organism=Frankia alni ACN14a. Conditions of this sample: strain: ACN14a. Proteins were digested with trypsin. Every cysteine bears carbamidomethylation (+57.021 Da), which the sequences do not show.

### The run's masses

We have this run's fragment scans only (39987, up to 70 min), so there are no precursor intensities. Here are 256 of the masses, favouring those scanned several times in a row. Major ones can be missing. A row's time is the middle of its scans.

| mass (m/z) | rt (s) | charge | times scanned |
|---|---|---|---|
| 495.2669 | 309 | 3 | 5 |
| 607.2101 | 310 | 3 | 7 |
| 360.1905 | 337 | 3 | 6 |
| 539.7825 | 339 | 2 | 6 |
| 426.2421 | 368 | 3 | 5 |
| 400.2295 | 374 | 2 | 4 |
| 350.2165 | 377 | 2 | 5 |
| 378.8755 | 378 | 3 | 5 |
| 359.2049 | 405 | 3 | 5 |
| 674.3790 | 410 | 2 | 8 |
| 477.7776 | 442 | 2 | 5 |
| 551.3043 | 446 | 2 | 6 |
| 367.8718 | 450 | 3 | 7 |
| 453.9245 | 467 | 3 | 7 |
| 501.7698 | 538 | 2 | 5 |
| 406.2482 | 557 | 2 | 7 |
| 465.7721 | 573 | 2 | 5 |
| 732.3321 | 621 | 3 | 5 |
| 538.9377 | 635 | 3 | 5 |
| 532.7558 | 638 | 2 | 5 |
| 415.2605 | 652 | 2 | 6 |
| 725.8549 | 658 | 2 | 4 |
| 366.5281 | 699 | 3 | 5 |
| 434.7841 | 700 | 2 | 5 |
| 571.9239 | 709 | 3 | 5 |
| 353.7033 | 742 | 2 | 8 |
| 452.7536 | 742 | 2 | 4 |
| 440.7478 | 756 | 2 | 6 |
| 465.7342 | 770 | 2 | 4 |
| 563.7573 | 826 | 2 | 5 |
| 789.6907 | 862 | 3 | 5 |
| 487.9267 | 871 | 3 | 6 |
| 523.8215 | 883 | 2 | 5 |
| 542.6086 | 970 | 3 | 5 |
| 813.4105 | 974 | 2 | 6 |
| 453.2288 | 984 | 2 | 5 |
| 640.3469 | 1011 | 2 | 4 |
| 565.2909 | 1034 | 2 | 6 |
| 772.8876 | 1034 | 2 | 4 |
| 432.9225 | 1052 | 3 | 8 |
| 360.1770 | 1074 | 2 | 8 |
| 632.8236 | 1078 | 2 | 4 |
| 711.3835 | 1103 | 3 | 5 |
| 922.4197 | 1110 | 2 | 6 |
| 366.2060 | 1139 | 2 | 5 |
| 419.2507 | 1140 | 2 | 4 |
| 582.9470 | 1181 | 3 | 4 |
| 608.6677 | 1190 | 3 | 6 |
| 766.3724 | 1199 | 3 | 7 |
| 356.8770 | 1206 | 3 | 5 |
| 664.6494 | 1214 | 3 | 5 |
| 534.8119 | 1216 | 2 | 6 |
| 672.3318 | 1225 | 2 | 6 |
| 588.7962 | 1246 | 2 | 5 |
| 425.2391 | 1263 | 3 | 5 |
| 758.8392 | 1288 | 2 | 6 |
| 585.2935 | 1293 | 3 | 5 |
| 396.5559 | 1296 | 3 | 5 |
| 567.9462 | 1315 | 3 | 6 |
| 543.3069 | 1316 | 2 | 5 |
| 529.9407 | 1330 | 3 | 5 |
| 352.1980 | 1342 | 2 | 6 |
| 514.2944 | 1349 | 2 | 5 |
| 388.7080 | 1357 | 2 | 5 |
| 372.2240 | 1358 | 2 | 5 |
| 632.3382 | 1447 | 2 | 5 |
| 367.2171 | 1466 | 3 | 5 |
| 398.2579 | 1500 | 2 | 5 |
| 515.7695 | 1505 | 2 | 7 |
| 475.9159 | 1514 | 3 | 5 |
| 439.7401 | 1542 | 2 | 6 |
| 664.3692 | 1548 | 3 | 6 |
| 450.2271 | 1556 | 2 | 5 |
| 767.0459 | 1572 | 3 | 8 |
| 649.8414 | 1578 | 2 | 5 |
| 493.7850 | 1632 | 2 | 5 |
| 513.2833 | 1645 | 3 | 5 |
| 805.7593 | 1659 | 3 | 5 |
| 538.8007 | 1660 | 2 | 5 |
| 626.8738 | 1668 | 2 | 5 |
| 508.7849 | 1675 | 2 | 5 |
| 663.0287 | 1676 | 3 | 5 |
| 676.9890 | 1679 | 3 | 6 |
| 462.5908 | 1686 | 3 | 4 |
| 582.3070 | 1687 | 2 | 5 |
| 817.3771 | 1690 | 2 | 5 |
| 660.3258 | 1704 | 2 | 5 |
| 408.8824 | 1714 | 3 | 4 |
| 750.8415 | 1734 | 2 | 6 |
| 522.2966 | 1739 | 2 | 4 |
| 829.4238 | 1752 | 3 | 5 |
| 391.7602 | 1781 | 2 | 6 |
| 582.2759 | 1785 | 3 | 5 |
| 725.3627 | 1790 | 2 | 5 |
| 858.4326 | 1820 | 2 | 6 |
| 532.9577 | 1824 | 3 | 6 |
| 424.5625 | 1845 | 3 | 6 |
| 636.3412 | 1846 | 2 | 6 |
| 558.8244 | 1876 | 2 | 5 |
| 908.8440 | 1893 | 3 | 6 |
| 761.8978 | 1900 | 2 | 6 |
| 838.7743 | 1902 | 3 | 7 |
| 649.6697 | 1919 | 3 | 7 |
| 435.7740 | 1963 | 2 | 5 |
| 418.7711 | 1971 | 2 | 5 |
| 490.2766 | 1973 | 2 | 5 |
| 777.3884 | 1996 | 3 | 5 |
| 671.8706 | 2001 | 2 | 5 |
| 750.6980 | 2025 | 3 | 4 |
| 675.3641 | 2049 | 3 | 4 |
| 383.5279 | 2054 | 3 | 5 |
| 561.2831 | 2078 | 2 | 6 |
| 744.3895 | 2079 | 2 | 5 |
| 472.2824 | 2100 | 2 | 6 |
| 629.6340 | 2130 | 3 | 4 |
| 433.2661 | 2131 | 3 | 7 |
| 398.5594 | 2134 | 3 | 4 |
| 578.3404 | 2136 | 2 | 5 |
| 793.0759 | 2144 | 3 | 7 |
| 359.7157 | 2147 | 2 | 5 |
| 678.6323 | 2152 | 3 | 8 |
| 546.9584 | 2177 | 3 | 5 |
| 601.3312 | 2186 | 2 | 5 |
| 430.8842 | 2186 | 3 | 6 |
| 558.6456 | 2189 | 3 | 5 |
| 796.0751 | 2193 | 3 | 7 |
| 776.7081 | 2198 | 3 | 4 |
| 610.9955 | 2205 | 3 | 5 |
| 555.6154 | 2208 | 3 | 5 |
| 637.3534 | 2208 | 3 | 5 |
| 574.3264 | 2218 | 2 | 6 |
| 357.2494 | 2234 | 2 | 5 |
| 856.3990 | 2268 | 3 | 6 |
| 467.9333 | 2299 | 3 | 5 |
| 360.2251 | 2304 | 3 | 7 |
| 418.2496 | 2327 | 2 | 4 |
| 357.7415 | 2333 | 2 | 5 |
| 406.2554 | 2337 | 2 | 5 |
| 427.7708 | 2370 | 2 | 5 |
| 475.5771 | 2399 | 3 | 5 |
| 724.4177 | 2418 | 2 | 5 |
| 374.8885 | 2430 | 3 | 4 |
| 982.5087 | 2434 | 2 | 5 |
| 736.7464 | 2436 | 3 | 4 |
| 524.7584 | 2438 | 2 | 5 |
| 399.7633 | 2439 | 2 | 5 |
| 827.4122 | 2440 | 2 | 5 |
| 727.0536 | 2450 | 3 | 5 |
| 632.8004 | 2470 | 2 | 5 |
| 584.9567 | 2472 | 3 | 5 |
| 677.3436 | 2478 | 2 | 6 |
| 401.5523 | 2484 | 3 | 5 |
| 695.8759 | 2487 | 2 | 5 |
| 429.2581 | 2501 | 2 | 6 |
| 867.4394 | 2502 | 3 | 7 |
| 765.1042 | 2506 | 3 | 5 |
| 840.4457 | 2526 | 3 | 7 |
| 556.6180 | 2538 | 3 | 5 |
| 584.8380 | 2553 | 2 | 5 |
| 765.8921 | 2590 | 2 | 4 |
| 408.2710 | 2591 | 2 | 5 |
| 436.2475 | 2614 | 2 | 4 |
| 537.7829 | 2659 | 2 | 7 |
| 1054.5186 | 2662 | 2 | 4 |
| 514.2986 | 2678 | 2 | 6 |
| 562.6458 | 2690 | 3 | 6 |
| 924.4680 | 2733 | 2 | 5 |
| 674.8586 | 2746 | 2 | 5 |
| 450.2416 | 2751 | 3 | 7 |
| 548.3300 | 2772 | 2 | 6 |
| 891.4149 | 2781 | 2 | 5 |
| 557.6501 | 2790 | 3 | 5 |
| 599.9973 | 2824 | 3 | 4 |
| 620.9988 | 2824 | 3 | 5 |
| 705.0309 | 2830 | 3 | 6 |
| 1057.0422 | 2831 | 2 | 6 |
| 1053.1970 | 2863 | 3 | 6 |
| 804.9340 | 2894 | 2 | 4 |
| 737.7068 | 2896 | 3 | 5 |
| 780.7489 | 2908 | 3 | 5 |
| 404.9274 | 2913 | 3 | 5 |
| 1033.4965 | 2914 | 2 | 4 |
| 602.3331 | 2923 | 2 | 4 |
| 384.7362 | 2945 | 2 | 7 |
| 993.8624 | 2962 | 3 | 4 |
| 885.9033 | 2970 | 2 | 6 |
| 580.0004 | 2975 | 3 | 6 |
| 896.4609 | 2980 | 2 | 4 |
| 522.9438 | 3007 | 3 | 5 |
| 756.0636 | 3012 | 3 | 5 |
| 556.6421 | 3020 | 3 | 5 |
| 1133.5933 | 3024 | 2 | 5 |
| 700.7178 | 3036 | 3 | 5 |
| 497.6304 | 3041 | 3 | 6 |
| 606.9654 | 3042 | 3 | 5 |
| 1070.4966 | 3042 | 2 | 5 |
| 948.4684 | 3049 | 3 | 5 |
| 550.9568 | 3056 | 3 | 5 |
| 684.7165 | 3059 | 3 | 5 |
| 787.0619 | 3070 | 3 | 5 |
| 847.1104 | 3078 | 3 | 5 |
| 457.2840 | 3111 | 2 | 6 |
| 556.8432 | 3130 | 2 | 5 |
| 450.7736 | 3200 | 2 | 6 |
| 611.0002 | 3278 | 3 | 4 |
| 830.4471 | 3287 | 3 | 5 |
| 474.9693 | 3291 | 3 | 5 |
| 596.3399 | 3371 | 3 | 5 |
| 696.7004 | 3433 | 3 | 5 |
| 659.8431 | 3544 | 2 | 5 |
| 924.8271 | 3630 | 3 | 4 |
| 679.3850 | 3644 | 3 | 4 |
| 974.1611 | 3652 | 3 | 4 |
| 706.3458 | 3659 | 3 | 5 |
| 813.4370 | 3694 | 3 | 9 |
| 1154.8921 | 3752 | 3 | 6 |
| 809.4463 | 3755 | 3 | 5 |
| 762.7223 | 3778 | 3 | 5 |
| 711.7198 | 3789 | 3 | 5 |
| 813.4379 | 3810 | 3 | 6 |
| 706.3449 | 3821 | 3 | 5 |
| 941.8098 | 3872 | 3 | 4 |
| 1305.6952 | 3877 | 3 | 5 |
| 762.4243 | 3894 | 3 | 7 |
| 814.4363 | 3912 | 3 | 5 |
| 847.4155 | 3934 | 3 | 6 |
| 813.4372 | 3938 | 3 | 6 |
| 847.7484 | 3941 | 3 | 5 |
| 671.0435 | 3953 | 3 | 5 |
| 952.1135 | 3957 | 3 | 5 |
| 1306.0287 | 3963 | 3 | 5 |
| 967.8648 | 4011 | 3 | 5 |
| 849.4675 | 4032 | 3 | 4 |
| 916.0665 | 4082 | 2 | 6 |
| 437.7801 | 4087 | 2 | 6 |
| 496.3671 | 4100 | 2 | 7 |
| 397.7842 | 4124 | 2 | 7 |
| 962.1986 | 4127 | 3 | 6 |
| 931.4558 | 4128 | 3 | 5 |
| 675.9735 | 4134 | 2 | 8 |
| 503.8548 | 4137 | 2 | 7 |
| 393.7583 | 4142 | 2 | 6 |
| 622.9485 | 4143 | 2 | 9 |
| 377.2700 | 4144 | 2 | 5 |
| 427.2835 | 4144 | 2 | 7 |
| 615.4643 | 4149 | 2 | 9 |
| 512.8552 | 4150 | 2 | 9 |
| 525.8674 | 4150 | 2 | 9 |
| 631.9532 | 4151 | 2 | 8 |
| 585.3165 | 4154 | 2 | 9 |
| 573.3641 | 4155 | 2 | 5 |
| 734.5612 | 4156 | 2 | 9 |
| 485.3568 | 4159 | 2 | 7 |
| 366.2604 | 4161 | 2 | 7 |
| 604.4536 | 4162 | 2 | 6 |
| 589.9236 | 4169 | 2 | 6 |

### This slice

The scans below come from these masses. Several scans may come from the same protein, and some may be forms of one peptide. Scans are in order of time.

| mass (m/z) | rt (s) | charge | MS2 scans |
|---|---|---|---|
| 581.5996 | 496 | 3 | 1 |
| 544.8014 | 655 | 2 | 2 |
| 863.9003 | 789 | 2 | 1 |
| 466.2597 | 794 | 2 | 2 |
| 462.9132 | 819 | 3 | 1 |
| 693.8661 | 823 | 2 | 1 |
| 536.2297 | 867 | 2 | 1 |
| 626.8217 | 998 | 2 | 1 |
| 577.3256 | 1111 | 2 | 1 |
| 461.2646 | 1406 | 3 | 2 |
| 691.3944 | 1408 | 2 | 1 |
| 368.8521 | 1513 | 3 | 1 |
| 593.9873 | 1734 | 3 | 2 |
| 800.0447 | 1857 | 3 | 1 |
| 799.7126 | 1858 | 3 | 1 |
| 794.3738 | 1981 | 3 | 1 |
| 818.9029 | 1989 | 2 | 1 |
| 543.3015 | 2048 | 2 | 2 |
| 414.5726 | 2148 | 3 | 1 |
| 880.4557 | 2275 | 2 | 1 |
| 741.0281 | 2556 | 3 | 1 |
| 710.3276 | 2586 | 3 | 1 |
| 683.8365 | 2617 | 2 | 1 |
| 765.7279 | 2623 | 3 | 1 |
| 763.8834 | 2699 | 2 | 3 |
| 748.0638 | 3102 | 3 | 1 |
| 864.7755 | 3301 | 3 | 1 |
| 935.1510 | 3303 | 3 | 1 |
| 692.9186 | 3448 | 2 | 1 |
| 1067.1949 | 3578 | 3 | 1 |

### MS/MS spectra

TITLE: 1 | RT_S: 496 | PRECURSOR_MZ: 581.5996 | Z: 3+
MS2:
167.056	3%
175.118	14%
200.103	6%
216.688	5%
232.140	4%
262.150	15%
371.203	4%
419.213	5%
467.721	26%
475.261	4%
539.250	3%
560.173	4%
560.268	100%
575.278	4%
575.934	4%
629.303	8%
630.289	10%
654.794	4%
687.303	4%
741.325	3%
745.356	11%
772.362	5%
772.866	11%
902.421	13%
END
Marked peaks:
560.268  parent-CH4SO+++
467.721  b7++
262.150  y2
175.118  y1
745.356  y8-CH4SO
371.203  b3
741.325  b13++
Candidate: VRDERYDGNASAM(ox)SR - 0.90
Protein: Uncharacterized protein (FRAAL2787, Q0RM21)

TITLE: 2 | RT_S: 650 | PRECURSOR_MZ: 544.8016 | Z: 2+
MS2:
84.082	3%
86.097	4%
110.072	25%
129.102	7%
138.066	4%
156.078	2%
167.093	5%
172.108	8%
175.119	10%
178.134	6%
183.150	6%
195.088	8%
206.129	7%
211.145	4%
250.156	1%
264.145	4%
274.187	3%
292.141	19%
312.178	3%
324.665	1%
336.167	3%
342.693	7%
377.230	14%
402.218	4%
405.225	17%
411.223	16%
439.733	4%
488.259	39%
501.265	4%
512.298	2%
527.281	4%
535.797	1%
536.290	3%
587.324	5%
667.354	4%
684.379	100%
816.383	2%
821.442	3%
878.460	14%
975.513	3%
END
Marked peaks:
684.379  y6
488.259  y4
110.072  imm. H
292.141  internal PGH
405.225  b4
411.223  y7++
377.230  a4
878.460  y8
175.119  y1
195.088  internal GH
342.693  y6++
183.150  a2
587.324  y5
167.093  internal GH-CO
211.145  b2
667.354  y6-NH3
439.733  y8++
86.097  imm. L/I
821.442  y7
536.290  parent-NH3++
975.513  y9
535.797  parent-H2O++
250.156  b3-H2O
Candidate: LPGHPVGQQR - 0.99
Protein: Uncharacterized protein (FRAAL2787, Q0RM21)

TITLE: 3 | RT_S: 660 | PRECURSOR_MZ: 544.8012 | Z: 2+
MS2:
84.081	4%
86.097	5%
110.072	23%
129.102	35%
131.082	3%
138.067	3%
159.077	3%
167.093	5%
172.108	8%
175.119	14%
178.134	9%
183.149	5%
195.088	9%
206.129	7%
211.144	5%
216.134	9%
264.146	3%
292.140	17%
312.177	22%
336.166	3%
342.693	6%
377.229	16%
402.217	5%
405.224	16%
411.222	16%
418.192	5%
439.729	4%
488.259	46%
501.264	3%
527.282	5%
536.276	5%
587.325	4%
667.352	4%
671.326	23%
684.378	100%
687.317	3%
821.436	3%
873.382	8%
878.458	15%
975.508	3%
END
The same precursor as scan 2 and at about the same time. Shared peaks include scan 2's y5, y6, y6++, y7, y7++, y8, y8++ and y9.
Marked peaks:
684.378  y6
488.259  y4
110.072  imm. H
292.140  internal PGH
411.222  y7++
377.229  a4
405.224  b4
878.458  y8
175.119  y1
195.088  internal GH
342.693  y6++
86.097  imm. L/I
183.149  a2
211.144  b2
167.093  internal GH-CO
587.325  y5
667.352  y6-NH3
439.729  y8++
821.436  y7
975.508  y9
Candidate: LPGHPVGQQR - 0.99
Protein: Uncharacterized protein (FRAAL2787, Q0RM21)

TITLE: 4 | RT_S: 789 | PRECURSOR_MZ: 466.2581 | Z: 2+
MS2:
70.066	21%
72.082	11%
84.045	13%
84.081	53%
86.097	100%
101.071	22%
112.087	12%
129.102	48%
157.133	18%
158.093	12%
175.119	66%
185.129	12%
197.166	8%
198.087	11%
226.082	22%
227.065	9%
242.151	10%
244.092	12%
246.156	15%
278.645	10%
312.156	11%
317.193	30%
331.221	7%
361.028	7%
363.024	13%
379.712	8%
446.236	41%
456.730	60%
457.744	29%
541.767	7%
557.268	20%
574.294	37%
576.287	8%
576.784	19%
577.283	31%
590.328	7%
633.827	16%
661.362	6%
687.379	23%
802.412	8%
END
Marked peaks:
175.119  y1
457.744  parent-NH3++
70.066  imm. P
158.093  y1-NH3
112.087  imm. R-NH3
72.082  imm. V
Candidate: RGYPPSVR - 0.60; else RGGAQISSR - 0.10; else anything else - 0.30
More than one sequence is compatible with the scan.
Protein: LexA repressor (lexA, Q0RDY1), if the peptide is right
Probable co-eluting peptide: QDIQEAAR [z=2] - b2 244.092, y2 246.156, y3 317.193, y4 446.236, y5 574.294, y6 687.379

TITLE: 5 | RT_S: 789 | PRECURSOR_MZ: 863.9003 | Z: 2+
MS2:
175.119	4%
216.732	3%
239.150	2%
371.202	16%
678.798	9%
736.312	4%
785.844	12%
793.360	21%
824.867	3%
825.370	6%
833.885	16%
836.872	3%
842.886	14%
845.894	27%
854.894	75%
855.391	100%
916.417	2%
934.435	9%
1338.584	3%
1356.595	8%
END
Marked peaks:
855.391  parent-NH3++
854.894  parent-H2O++
793.360  y8
371.202  b3
934.435  b7
678.798  y12++
1356.595  y12
736.312  y13++
175.119  y1
1338.584  y12-H2O
916.417  b7-H2O
239.150  b2-NH3
Candidate: VRDERYDGNASAMSR - 0.90
Protein: Uncharacterized protein (FRAAL2787, Q0RM21)

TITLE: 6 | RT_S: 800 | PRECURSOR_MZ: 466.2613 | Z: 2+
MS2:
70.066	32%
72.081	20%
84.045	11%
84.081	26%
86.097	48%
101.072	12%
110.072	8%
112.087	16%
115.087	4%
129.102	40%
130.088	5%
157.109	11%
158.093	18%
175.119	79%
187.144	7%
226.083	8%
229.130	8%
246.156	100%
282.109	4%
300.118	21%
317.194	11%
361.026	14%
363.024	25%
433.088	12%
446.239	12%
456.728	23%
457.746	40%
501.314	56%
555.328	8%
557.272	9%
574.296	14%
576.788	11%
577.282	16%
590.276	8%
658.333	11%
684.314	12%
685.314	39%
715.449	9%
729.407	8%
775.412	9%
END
Marked peaks:
175.119  y1
457.746  parent-NH3++
70.066  imm. P
72.081  imm. V
158.093  y1-NH3
112.087  imm. R-NH3
658.333  b6
157.109  y1-H2O
775.412  y7
555.328  y5
Candidate: RGYPPSVR - 0.95
Protein: LexA repressor (lexA, Q0RDY1)
Probable co-eluting peptide: QDIQEAAR [z=2] - y2 246.156, y3 317.194, y4 446.239, y5 574.296, b6 685.314

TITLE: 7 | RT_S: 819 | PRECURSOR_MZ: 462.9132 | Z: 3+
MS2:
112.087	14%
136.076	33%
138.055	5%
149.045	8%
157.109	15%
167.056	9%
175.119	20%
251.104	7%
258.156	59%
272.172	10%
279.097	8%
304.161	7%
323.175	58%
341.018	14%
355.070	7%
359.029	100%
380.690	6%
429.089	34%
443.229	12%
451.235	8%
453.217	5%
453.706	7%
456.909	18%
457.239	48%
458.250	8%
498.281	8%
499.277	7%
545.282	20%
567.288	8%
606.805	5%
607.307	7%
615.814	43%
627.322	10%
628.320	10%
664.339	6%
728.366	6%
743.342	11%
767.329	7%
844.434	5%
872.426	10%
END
Marked peaks:
258.156  y4++
457.239  parent-NH3+++
615.814  y11++
175.119  y1
545.282  b5
456.909  parent-H2O+++
157.109  y1-H2O
112.087  imm. R-NH3
872.426  b8
272.172  y2
627.322  y5-NH3
498.281  y4-NH3
567.288  y10++
458.250  b4
607.307  y11-NH3++
728.366  y6-NH3
844.434  a8
606.805  b11++
Candidate: RPGFSPTESRPR - 0.99
Protein: Uncharacterized protein (FRAAL2787, Q0RM21)

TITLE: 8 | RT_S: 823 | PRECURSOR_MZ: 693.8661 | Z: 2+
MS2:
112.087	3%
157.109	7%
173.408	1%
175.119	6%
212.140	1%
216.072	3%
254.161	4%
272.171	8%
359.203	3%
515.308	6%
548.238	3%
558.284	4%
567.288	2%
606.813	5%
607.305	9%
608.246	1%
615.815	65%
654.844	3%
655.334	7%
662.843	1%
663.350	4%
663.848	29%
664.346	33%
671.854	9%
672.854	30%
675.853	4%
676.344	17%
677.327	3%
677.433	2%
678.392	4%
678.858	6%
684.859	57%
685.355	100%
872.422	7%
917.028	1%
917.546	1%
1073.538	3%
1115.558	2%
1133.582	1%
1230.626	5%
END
The same neutral mass as scan 7, in a different charge state and at about the same time. The peaks in common include that scan's b8, b11++, y1, y2, y10++ and y11++.
Marked peaks:
685.355  parent-NH3++
615.815  y11++
684.859  parent-H2O++
607.305  y11-NH3++
272.171  y2
157.109  y1-H2O
872.422  b8
515.308  y4
175.119  y1
606.813  b11++
1230.626  y11
254.161  b2
558.284  b10++
112.087  imm. R-NH3
567.288  y10++
1115.558  b10
1133.582  y10
Candidate: RPGFSPTESRPR - 0.90
Protein: Uncharacterized protein (FRAAL2787, Q0RM21)

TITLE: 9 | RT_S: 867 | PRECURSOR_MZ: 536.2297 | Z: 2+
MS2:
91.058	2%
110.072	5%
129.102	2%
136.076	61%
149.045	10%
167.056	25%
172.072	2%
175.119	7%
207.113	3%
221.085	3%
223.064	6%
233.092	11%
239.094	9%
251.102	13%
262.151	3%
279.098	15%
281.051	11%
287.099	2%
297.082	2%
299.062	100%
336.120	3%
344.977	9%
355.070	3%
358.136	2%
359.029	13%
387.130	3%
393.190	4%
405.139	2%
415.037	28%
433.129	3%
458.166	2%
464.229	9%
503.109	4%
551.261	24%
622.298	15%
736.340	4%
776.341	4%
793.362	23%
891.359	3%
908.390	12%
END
Against scan 5, the neutral mass is about 655.34 Da lighter. The peaks in common include that scan's y1 and y8. Shifted by that mass: that scan's b7 to 279.098 (b2 here).
Marked peaks:
136.076  imm. Y
551.261  y5
793.362  y8
622.298  y6
279.098  b2
251.102  a2
908.390  y9
464.229  y4
175.119  y1
736.340  y7
393.190  y3
776.341  y8-NH3
262.151  y2
891.359  y9-NH3
336.120  b3
287.099  internal DGN
172.072  internal GN
358.136  internal DGNA
Candidate: YDGNASAMSR - 0.99
Protein: Uncharacterized protein (FRAAL2787, Q0RM21)

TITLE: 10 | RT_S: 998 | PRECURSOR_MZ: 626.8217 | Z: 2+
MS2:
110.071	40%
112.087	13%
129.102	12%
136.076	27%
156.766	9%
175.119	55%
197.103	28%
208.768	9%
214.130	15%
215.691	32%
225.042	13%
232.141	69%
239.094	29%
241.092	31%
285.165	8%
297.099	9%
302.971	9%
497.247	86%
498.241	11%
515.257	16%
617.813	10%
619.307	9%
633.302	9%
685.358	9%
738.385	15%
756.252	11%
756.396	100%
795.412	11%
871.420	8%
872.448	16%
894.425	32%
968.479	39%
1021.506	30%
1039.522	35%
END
Marked peaks:
756.396  y8
497.247  b5
232.141  y2
175.119  y1
968.479  y10
1039.522  y11
1021.506  b11
197.103  b2-NH3
515.257  y5
738.385  b8
214.130  b2
112.087  imm. R-NH3
795.412  b9
617.813  parent-H2O++
685.358  y7
285.165  b3
871.420  y9
Candidate: GRAPDAGIGPEGR - 0.99
Protein: Ribosomal RNA small subunit methyltransferase G (rsmG, Q0RAP0)

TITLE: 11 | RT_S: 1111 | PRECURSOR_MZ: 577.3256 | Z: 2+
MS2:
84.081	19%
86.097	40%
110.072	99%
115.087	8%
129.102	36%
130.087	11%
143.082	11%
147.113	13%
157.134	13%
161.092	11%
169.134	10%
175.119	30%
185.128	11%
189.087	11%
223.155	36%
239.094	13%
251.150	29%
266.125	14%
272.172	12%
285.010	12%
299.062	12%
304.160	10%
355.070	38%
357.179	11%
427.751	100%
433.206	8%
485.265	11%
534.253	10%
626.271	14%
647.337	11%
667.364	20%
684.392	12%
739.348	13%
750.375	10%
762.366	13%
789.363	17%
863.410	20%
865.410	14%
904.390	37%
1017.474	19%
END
Marked peaks:
427.751  y8++
86.097  imm. L/I
175.119  y1
667.364  y6-NH3
157.134  a2
272.172  y2
684.392  y6
185.128  b2
485.265  y9++
357.179  b4
Candidate: LADGIAANRPR - 0.99
Protein: Uncharacterized protein (FRAAL2787, Q0RM21)

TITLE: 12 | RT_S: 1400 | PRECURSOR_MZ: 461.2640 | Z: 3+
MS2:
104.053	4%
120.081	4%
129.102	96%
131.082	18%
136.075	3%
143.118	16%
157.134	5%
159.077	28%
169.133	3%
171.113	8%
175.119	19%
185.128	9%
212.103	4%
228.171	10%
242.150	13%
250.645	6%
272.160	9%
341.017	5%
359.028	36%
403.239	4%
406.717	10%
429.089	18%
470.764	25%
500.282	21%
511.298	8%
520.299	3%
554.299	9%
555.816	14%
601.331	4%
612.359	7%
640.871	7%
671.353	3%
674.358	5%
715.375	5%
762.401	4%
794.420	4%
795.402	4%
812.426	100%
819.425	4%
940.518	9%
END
Marked peaks:
812.426  y7
159.077  b2
470.764  y8++
500.282  y4
175.119  y1
131.082  a2
143.118  internal GL-CO
555.816  y10++
242.150  internal GLA
406.717  y7++
228.171  internal VK
940.518  y8
272.160  b3
185.128  internal LA
511.298  y9-H2O++
171.113  internal GL
640.871  y12++
612.359  y11++
250.645  y4++
715.375  y6
157.134  internal LA-CO
795.402  y7-NH3
601.331  y5
794.420  y7-H2O
212.103  internal PN
520.299  y9++
Candidate: TGLAVKPNTPVER - 0.99
Protein: Ribulose-phosphate 3-epimerase (rpe, Q0RF91)

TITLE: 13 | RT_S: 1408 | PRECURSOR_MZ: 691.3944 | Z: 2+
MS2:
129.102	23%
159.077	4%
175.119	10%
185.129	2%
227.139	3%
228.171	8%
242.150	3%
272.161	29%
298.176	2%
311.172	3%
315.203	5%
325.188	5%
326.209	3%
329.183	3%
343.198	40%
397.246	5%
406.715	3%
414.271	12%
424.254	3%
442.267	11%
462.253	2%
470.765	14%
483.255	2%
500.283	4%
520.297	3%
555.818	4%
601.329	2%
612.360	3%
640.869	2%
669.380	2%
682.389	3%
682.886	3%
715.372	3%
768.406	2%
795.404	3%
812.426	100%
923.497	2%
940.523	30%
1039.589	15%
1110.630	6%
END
Same neutral mass as scan 12, in a different charge state and at about the same time. The peaks in common include scan 12's y7, y7++, y8, y8++, y9++, y10++, y11++ and y12++.
Marked peaks:
812.426  y7
343.198  b4
940.523  y8
272.161  b3
1039.589  y9
470.765  y8++
414.271  a5
442.267  b5
175.119  y1
228.171  internal VK
1110.630  y10
315.203  a4
325.188  b4-H2O
555.818  y10++
500.283  y4
159.077  b2
682.886  parent-NH3++
612.360  y11++
406.715  y7++
424.254  b5-H2O
795.404  y7-NH3
715.372  y6
520.297  y9++
242.150  internal GLA
682.389  parent-H2O++
298.176  internal TPV
640.869  y12++
185.129  internal LA
601.329  y5
462.253  y8-NH3++
923.497  y8-NH3
483.255  y4-NH3
Candidate: TGLAVKPNTPVER - 0.99
Protein: Ribulose-phosphate 3-epimerase (rpe, Q0RF91)

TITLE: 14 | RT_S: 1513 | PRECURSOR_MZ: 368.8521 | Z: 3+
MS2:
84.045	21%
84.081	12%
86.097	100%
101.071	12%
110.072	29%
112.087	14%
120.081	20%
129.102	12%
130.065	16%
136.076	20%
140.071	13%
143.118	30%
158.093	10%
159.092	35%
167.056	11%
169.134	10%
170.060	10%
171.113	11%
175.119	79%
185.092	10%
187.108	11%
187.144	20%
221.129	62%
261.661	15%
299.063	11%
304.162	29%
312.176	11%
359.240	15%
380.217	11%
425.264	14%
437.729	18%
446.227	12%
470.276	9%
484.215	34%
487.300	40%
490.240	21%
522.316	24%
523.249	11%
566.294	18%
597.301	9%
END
Marked peaks:
86.097  imm. L/I
175.119  y1
159.092  imm. W
484.215  b4-H2O
304.162  y2
490.240  y3
84.045  imm. E-H2O
437.729  y6++
112.087  imm. R-NH3
380.217  y5++
158.093  y1-NH3
597.301  b5-H2O
Candidate: ETDRLWER - 0.99
Protein: Ribosomal RNA small subunit methyltransferase G (rsmG, Q0RAP0)

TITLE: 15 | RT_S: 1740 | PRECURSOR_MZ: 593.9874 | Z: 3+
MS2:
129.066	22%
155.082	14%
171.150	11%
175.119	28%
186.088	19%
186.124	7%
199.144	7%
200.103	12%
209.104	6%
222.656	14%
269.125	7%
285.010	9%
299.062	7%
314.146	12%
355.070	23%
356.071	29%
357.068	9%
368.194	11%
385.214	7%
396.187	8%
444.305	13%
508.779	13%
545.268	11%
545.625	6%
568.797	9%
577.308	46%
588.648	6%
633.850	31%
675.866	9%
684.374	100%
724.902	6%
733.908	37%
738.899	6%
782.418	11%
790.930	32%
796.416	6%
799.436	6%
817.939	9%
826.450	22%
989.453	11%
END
Marked peaks:
684.374  y12++
577.308  y10++
733.908  y13++
790.930  y14++
633.850  y11++
175.119  y1
826.450  y15++
129.066  b2
186.088  internal AN
222.656  y3++
508.779  y9++
444.305  y3
200.103  b3
314.146  b4
782.418  y14-NH3++
675.866  y12-NH3++
817.939  y15-NH3++
568.797  y10-NH3++
396.187  b5-NH3
209.104  internal HA
799.436  y7-NH3
724.902  y13-H2O++
Candidate: GAANVTIHAEAVSDLRR - 0.99
Protein: Ribulose-phosphate 3-epimerase (rpe, Q0RF91)

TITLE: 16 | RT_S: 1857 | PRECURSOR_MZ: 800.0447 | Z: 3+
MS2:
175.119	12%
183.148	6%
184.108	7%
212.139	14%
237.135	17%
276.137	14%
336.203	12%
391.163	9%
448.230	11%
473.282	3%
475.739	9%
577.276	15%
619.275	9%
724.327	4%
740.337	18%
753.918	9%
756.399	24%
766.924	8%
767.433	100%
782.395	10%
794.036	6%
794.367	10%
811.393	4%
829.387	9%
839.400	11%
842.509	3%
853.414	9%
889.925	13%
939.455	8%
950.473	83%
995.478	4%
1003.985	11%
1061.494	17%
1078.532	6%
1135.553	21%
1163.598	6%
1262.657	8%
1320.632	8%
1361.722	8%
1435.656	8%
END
Marked peaks:
950.473  y7
1135.553  y9
740.337  y5
1061.494  y19++
577.276  y4
212.139  b2-CH4SO
276.137  b2
889.925  y16++
175.119  y1
1003.985  y18++
448.230  y3
839.400  y15++
794.367  parent-NH3+++ isotope
619.275  b5
853.414  y6
391.163  b3
829.387  b16++
475.739  y7++
1435.656  y12
939.455  y17++
1320.632  y11
1078.532  y8
794.036  parent-NH3+++
724.327  b14++
995.478  y18-NH3++
Candidate: M(ox)KDEVTGGKDGQGQPLYEWSR isolated at M+1 - 0.99
Protein: Uncharacterized protein (FRAAL2787, Q0RM21)

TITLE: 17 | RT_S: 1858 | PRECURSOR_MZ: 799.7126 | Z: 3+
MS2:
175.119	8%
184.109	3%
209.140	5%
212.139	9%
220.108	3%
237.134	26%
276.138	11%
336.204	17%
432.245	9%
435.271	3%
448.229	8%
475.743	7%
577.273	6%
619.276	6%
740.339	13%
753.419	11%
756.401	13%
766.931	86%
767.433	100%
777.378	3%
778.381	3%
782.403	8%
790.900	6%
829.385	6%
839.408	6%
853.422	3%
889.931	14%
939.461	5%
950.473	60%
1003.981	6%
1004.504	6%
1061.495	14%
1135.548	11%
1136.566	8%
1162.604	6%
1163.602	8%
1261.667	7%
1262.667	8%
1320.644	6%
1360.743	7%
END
Marked peaks:
950.473  y7
1061.495  y19++
889.931  y16++
740.339  y5
276.138  b2
1135.548  y9
212.139  b2-CH4SO
448.229  y3
175.119  y1
475.743  y7++
1320.644  y11
619.276  b5
577.273  y4
839.408  y15++
1003.981  y18++
939.461  y17++
778.381  parent-CH4SO+++
853.422  y6
Candidate: M(ox)KDEVTGGKDGQGQPLYEWSR - 0.99
Protein: Uncharacterized protein (FRAAL2787, Q0RM21)
Probable co-eluting peptide: VHVVSSLVSGEAPSTK [z=2] - b2 237.134, b3 336.204, y4 432.245, b4 435.271, y13 1261.667, b13 1262.667

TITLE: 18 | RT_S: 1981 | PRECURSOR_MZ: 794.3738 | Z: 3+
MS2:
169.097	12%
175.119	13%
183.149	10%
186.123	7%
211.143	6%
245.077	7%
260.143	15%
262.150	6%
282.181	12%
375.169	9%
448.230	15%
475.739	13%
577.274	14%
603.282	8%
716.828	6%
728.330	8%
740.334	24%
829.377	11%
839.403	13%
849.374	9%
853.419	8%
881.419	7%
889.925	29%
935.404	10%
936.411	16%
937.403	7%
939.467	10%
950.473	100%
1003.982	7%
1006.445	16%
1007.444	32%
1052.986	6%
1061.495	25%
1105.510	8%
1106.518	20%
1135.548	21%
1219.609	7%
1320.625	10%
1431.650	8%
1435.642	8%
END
Compared with scan 17, the neutral mass is about 16.02 Da lighter. The peaks in common include that scan's y7, y7++, y9, y11, y15++, y16++, y17++ and y18++.
Marked peaks:
950.473  y7
889.925  y16++
1061.495  b10
740.334  y5
1135.548  y9
448.230  y3
260.143  b2
577.274  y4
475.739  y7++
175.119  y1
839.403  y15++
183.149  internal PL-CO
1320.625  y11
939.467  y17++
375.169  b3
1431.650  b14
853.419  y6
1435.642  y12
603.282  b5
245.077  internal DE
881.419  y16-NH3++
1003.982  y18++
186.123  internal GK
1052.986  y19-NH3++
211.143  internal PL
262.150  y2
Candidate: MKDEVTGGKDGQGQPLYEWSR - 0.90
Protein: Uncharacterized protein (FRAAL2787, Q0RM21)

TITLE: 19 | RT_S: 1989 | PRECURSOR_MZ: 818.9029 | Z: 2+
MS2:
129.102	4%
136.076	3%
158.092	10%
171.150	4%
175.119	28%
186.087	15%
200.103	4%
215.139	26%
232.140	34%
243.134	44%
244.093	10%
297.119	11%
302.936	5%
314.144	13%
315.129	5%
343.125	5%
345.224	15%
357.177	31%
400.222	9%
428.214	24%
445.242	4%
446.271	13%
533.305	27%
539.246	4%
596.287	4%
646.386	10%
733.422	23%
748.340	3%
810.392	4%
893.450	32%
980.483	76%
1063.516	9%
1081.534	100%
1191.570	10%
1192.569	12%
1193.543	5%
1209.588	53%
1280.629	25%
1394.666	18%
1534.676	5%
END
Marked peaks:
1081.534  y10
980.483  y9
1209.588  y11
243.134  b2
232.140  y2
893.450  y8
357.177  b3
175.119  y1
533.305  y5
215.139  a2
1280.629  y12
428.214  b4
733.422  y7
1394.666  y13
186.087  internal NA
345.224  y3
314.144  internal NAQ
446.271  y4
1192.569  y11-NH3
297.119  internal ENA-H2O
244.093  internal EN
158.092  y1-NH3
646.386  y6
1191.570  y11-H2O
1063.516  y10-H2O
400.222  a4
315.129  internal ENA
200.103  internal AQ
596.287  y11-H2O++
539.246  b5-NH3
810.392  parent-NH3++
Candidate: IENAQTSCSLSTLGR - 0.99
Protein: HTH-type transcriptional regulator (FRAAL1892, Q0RPI9)

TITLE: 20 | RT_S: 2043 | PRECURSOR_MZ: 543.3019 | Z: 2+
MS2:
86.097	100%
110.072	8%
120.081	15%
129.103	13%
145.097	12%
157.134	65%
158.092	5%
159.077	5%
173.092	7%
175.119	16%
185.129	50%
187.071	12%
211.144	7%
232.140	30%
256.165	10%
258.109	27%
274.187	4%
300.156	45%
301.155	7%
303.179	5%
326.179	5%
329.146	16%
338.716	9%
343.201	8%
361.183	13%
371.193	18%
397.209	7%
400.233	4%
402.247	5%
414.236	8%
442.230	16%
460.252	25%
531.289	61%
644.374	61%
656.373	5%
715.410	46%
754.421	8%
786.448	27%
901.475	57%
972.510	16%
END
Marked peaks:
86.097  imm. L/I
157.134  a2
531.289  y5
644.374  y6
901.475  y9
185.129  b2
715.410  y7
300.156  b3
232.140  y2
786.448  y8
258.109  internal ADA
460.252  y4
371.193  b4
175.119  y1
329.146  internal ADAA
972.510  y10
442.230  b5
361.183  y3
187.071  internal AD
256.165  internal AAL
343.201  a4
414.236  a5
159.077  internal AD-CO
158.092  y1-NH3
Candidate: LADAALAVEGR - 0.99
Protein: Ribulose-phosphate 3-epimerase (rpe, Q0RF91)

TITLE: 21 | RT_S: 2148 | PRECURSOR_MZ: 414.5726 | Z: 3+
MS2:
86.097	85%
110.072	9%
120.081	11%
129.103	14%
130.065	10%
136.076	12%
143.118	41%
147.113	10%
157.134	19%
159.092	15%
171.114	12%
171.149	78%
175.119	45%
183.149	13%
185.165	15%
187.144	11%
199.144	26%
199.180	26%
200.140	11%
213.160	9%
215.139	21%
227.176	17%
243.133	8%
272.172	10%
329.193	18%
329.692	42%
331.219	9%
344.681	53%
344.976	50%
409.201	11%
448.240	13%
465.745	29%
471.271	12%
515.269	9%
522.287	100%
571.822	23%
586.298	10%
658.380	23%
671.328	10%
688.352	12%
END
Marked peaks:
522.287  y8++
86.097  imm. L/I
171.149  a2
344.681  y5++
175.119  y1
465.745  y7++
199.144  b2
199.180  internal LL-CO
571.822  y9++
215.139  internal LE-CO
227.176  internal LL
185.165  internal VL-CO
688.352  y5
409.201  y6++
671.328  y5-NH3
331.219  y2
213.160  internal VL
243.133  internal LE
Candidate: VVLLEPMERR - 0.99
Protein: Ribosomal RNA small subunit methyltransferase G (rsmG, Q0RAP0)

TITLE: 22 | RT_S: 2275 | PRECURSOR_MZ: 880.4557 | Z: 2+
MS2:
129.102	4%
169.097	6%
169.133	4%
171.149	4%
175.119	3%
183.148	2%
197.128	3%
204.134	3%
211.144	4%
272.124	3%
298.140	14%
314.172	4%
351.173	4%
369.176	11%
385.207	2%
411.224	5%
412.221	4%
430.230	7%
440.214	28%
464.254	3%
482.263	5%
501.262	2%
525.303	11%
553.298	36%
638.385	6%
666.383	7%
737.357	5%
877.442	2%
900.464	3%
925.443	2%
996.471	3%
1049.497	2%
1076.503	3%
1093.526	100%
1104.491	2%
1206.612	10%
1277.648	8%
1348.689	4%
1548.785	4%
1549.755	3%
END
Marked peaks: no ion series assigned
Candidate: unidentified

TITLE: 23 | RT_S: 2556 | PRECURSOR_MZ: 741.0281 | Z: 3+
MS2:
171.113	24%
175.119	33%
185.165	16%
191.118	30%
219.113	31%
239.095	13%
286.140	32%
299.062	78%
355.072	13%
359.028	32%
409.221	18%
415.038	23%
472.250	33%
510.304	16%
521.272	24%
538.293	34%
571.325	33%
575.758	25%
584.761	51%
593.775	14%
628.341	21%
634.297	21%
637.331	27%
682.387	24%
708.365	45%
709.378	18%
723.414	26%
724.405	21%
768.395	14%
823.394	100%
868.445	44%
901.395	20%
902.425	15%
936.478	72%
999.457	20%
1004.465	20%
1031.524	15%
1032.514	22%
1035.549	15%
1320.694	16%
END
Marked peaks:
823.394  y7
936.478  y8
584.761  b11-H2O++
708.365  y6
175.119  y1
286.140  internal PST
219.113  b2
191.118  a2
637.331  y5
171.113  internal AV
634.297  b12-H2O++
901.395  b8
409.221  y3
1035.549  y9
Candidate: FAASYHHSPSTVLDAVEAYR - 0.90
Protein: LuxAB-like Oxygenase (FRAAL4846, Q0RGA2)

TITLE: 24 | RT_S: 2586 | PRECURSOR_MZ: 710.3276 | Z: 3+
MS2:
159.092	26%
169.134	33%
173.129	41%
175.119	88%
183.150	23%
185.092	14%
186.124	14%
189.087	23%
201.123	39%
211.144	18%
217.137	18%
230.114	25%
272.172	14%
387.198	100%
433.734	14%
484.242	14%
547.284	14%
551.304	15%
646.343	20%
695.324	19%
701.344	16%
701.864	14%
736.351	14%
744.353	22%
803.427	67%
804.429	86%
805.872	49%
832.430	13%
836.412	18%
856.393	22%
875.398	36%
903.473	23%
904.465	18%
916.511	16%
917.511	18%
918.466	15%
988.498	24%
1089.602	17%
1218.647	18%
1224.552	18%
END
Marked peaks:
387.198  y3
175.119  y1
805.872  y13++
875.398  y7
189.087  b2
744.353  y6
856.393  y14++
Candidate: STTQTPLDCHLMIEDPDR - 0.90
Protein: Ribulose-phosphate 3-epimerase (rpe, Q0RF91)

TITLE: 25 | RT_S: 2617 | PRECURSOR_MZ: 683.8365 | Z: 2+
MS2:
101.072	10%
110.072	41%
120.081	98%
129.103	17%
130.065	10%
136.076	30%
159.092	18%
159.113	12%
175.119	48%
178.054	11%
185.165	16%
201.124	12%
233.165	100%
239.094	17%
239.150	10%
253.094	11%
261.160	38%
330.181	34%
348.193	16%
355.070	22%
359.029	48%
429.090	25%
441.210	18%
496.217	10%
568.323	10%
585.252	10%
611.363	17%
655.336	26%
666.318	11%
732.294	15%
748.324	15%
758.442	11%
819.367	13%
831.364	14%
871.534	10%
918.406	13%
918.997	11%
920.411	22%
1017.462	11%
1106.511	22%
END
Marked peaks:
233.165  a2
120.081  imm. F
110.072  imm. H
261.160  b2
330.181  b3-H2O
136.076  imm. Y
920.411  y9
1106.511  y11
441.210  y4
348.193  b3
748.324  y7
819.367  y8
201.124  internal LS
253.094  internal HD
Candidate: FLSVTAYGSHDVA - 0.99
Protein: HTH-type transcriptional regulator (FRAAL1892, Q0RPI9)

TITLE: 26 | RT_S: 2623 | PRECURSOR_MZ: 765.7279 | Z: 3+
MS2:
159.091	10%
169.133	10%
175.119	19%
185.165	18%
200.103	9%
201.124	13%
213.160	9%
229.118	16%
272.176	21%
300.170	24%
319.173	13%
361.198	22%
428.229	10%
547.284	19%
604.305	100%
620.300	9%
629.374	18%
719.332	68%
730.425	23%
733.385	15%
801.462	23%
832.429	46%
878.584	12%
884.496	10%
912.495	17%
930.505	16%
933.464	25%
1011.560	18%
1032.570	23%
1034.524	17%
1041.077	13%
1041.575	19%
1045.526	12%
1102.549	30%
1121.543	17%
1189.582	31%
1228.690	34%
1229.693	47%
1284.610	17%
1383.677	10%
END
Marked peaks:
604.305  y6
719.332  y7
933.464  y9
300.170  b2
272.176  a2
547.284  y5
175.119  y1
1011.560  b9
1121.543  y11
1284.610  y12
912.495  b8
1383.677  y13
884.496  a8
428.229  b3
159.091  imm. W
200.103  internal QA
Candidate: IWQAADKVVYSTTLDGPSTSR - 0.99
Protein: Bacterial bifunctional deaminase-reductase C-terminal domain-containing protein (FRAAL0887, Q0RSB1)
Probable co-eluting peptide: LDLSGDEATGANIVR [z=2] - b2 229.118, y6 629.374, y7 730.425, y8 801.462, y9 930.505, y10 1045.526, y11 1102.549, y12 1189.582

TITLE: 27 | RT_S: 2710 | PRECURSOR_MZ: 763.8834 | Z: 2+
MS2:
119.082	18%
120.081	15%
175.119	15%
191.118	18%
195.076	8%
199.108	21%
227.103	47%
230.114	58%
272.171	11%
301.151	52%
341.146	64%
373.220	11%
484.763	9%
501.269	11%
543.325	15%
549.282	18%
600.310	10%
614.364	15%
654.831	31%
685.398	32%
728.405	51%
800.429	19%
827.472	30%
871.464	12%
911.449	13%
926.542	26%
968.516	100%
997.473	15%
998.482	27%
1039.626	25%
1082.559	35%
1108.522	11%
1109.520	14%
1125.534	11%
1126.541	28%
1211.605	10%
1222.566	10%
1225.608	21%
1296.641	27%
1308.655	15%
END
Marked peaks:
968.516  y10
341.146  internal PEN
1082.559  y11
685.398  y7
654.831  y13++
800.429  y8
191.118  a2
614.364  y6
1308.655  y13
543.325  y5
175.119  y1
120.081  imm. F
871.464  y9
373.220  y3
272.171  y2
1211.605  y12
484.763  y10++
Candidate: AFPENPADAAGLTPR - 0.99
Protein: LexA repressor (lexA, Q0RDY1)

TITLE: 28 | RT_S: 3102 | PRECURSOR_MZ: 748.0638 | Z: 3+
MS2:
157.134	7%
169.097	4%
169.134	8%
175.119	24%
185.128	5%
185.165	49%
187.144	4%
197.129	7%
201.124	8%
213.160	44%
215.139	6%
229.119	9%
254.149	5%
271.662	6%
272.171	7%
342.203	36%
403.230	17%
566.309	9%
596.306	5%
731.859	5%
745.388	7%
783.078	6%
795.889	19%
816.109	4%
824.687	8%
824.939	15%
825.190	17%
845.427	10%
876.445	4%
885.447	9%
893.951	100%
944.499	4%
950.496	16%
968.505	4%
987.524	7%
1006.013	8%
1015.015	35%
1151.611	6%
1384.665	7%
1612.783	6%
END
Marked peaks: no ion series assigned
Candidate: unidentified

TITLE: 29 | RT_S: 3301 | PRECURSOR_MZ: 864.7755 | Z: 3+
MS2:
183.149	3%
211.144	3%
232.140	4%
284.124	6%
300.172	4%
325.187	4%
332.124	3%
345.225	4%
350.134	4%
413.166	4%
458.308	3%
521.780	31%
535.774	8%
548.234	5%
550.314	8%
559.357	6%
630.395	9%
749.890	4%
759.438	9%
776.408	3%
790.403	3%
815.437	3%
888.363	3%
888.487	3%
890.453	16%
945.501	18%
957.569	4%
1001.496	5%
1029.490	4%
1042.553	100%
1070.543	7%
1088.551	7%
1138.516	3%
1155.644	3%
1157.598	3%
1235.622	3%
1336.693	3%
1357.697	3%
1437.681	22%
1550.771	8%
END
Marked peaks:
1042.553  y10
521.780  y10++
1437.681  b12
945.501  y9
890.453  b7
759.438  y7
630.395  y6
1550.771  b13
535.774  b9-H2O++
550.314  b4
1070.543  b9-H2O
1088.551  b9
559.357  y5
284.124  internal PGE
548.234  internal PTFSD
413.166  internal PGEE
345.225  y3
232.140  y2
300.172  b2
350.134  internal FSD
888.487  y8
1155.644  y11
458.308  y4
183.149  internal IP-CO
1357.697  y13
211.144  internal IP
332.124  internal FSD-H2O
1235.622  b10
776.408  b6
Candidate: IWLHPENPTFSDIPGEEATILGR - 0.99
Protein: LexA repressor (lexA, Q0RDY1)

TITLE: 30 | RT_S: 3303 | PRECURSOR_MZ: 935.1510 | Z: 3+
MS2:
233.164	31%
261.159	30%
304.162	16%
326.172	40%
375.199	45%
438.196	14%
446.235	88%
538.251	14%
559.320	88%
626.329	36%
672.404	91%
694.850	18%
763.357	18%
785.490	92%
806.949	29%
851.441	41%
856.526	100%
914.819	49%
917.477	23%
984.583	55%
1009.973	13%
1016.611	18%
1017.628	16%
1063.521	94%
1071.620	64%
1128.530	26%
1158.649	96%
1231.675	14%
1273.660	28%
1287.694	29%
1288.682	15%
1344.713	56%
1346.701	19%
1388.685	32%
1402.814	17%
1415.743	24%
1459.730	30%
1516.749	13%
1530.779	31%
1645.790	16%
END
Marked peaks:
856.526  y8
1158.649  y11
1063.521  b10
785.490  y7
672.404  y6
559.320  y5
446.235  y4
1071.620  y10
1344.713  y13
984.583  y9
375.199  y3
851.441  b8
326.172  internal DPL
626.329  b5
1388.685  b13
1530.779  y15
233.164  a2
1459.730  b14
261.159  b2
1287.694  y12
1273.660  b12
1415.743  y14
694.850  b13++
304.162  y2
1645.790  b16
538.251  internal PDPLD
438.196  internal PGAPD
1009.973  b20++
1516.749  b15
Candidate: FLVEHPGAPDPLDAGESSQALLLAAER - 0.99
Protein: Uncharacterized protein (FRAAL5750, Q0RDT4)

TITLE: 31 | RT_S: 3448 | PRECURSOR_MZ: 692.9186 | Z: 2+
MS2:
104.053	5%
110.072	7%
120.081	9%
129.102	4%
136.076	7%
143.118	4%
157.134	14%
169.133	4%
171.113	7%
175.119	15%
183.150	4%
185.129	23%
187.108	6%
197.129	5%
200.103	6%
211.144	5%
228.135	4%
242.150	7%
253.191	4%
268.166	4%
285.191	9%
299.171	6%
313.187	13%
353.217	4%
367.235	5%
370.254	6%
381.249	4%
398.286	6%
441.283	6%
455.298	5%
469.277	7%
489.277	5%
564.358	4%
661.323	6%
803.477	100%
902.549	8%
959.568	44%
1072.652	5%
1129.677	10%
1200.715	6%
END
Marked peaks:
803.477  y7
959.568  y9
185.129  b2
175.119  y1
157.134  a2
313.187  b4
1129.677  y11
120.081  imm. F
285.191  a4
902.549  y8
242.150  internal AGL
171.113  internal GL
1200.715  y12
299.171  internal AGLG
200.103  internal AAG
1072.652  y10
197.129  internal VP
489.277  y4-NH3
367.235  internal LGVP
228.135  internal GLG
143.118  internal GL-CO
169.133  internal VP-CO
353.217  internal GVPV
Candidate: LAAGLGVPVTALFR - 0.99
Protein: HTH-type transcriptional regulator (FRAAL1892, Q0RPI9)

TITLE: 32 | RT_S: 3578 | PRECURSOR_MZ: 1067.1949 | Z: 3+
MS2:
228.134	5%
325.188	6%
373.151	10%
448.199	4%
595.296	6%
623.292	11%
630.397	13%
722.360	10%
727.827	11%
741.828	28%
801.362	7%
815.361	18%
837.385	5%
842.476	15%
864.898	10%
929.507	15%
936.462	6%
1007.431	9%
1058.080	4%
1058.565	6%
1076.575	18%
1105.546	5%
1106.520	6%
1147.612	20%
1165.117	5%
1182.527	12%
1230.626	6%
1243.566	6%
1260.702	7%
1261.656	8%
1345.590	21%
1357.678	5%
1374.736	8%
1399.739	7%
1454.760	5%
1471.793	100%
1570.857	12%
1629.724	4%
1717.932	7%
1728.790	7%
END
Marked peaks:
1471.793  y14
741.828  b12++
1345.590  b11
1147.612  y11
815.361  b13++
1076.575  y10
929.507  y9
842.476  y8
630.397  y6
1182.527  b10
1570.857  y15
623.292  b5
722.360  b6
373.151  b3
864.898  b14++
1374.736  y13
1728.790  b14
1260.702  y12
1717.932  y16
325.188  internal PNL
1058.565  y10-H2O
595.296  a5
936.462  b8
228.134  internal NL
1454.760  y14-NH3
837.385  b7
1357.678  y24++
448.199  internal YHF
1629.724  b13
Candidate: ADWLHVDVMDYHFVPNLAFSPDAVTALR - 0.99
Protein: Ribulose-phosphate 3-epimerase (rpe, Q0RF91)

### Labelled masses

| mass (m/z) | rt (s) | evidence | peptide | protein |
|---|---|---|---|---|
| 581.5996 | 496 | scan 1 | VRDERYDGNASAM(ox)SR | Uncharacterized protein (Q0RM21) |
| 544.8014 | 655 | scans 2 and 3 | LPGHPVGQQR | Uncharacterized protein (Q0RM21) |
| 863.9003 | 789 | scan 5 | VRDERYDGNASAMSR | Uncharacterized protein (Q0RM21) |
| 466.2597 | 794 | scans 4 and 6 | RGYPPSVR | lexA |
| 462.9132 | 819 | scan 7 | RPGFSPTESRPR | Uncharacterized protein (Q0RM21) |
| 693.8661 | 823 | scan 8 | RPGFSPTESRPR | Uncharacterized protein (Q0RM21) |
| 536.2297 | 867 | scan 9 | YDGNASAMSR | Uncharacterized protein (Q0RM21) |
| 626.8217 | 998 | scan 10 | GRAPDAGIGPEGR | rsmG |
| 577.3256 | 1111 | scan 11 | LADGIAANRPR | Uncharacterized protein (Q0RM21) |
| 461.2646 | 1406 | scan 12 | TGLAVKPNTPVER | rpe |
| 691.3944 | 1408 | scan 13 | TGLAVKPNTPVER | rpe |
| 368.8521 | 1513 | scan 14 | ETDRLWER | rsmG |
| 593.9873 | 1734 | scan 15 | GAANVTIHAEAVSDLRR | rpe |
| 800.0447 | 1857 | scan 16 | M(ox)KDEVTGGKDGQGQPLYEWSR isolated at M+1 | Uncharacterized protein (Q0RM21) |
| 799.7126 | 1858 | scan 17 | M(ox)KDEVTGGKDGQGQPLYEWSR | Uncharacterized protein (Q0RM21) |
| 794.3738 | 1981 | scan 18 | MKDEVTGGKDGQGQPLYEWSR | Uncharacterized protein (Q0RM21) |
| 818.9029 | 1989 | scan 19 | IENAQTSCSLSTLGR | HTH-type transcriptional regulator (Q0RPI9) |
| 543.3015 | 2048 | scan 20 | LADAALAVEGR | rpe |
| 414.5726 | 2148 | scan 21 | VVLLEPMERR | rsmG |
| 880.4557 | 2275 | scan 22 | unlabelled | - |
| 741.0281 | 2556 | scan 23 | FAASYHHSPSTVLDAVEAYR | LuxAB-like Oxygenase (Q0RGA2) |
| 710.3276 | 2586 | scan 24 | STTQTPLDCHLMIEDPDR | rpe |
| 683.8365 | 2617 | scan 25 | FLSVTAYGSHDVA | HTH-type transcriptional regulator (Q0RPI9) |
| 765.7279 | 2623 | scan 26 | IWQAADKVVYSTTLDGPSTSR | Bacterial bifunctional deaminase-reductase C-terminal domain-containing protein (Q0RSB1) |
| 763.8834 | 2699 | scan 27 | AFPENPADAAGLTPR | lexA |
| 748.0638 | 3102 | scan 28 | unlabelled | - |
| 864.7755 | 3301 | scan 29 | IWLHPENPTFSDIPGEEATILGR | lexA |
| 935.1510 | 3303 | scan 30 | FLVEHPGAPDPLDAGESSQALLLAAER | Uncharacterized protein (Q0RDT4) |
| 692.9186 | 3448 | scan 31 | LAAGLGVPVTALFR | HTH-type transcriptional regulator (Q0RPI9) |
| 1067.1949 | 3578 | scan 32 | ADWLHVDVMDYHFVPNLAFSPDAVTALR | rpe |

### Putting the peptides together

- Scans 1, 2, 3, 5, 7, 8, 9, 11, 16, 17 and 18: 6 peptides of Uncharacterized protein (FRAAL2787, Q0RM21). These scans cover residues 1-21, 26-40, 46-55, 86-96 and 133-144 of its 194 residues.
- Scans 6, 27 and 29: 3 peptides of LexA repressor (lexA, Q0RDY1). These scans cover residues 19-33, 48-55 and 223-245 of its 253 residues. Scan 4 may belong here too.
- Scans 10, 14 and 21: 3 peptides of Ribosomal RNA small subunit methyltransferase G (rsmG, Q0RAP0). These scans cover residues 43-50, 91-100 and 122-134 of its 262 residues.
- Scans 12, 13, 15, 20, 24 and 32: 5 peptides of Ribulose-phosphate 3-epimerase (rpe, Q0RF91). These scans cover residues 18-74, 83-99 and 111-123 of its 245 residues.
- Scans 19, 25 and 31: 3 peptides of HTH-type transcriptional regulator (FRAAL1892, Q0RPI9). These scans cover residues 46-74 and 186-198 of its 198 residues.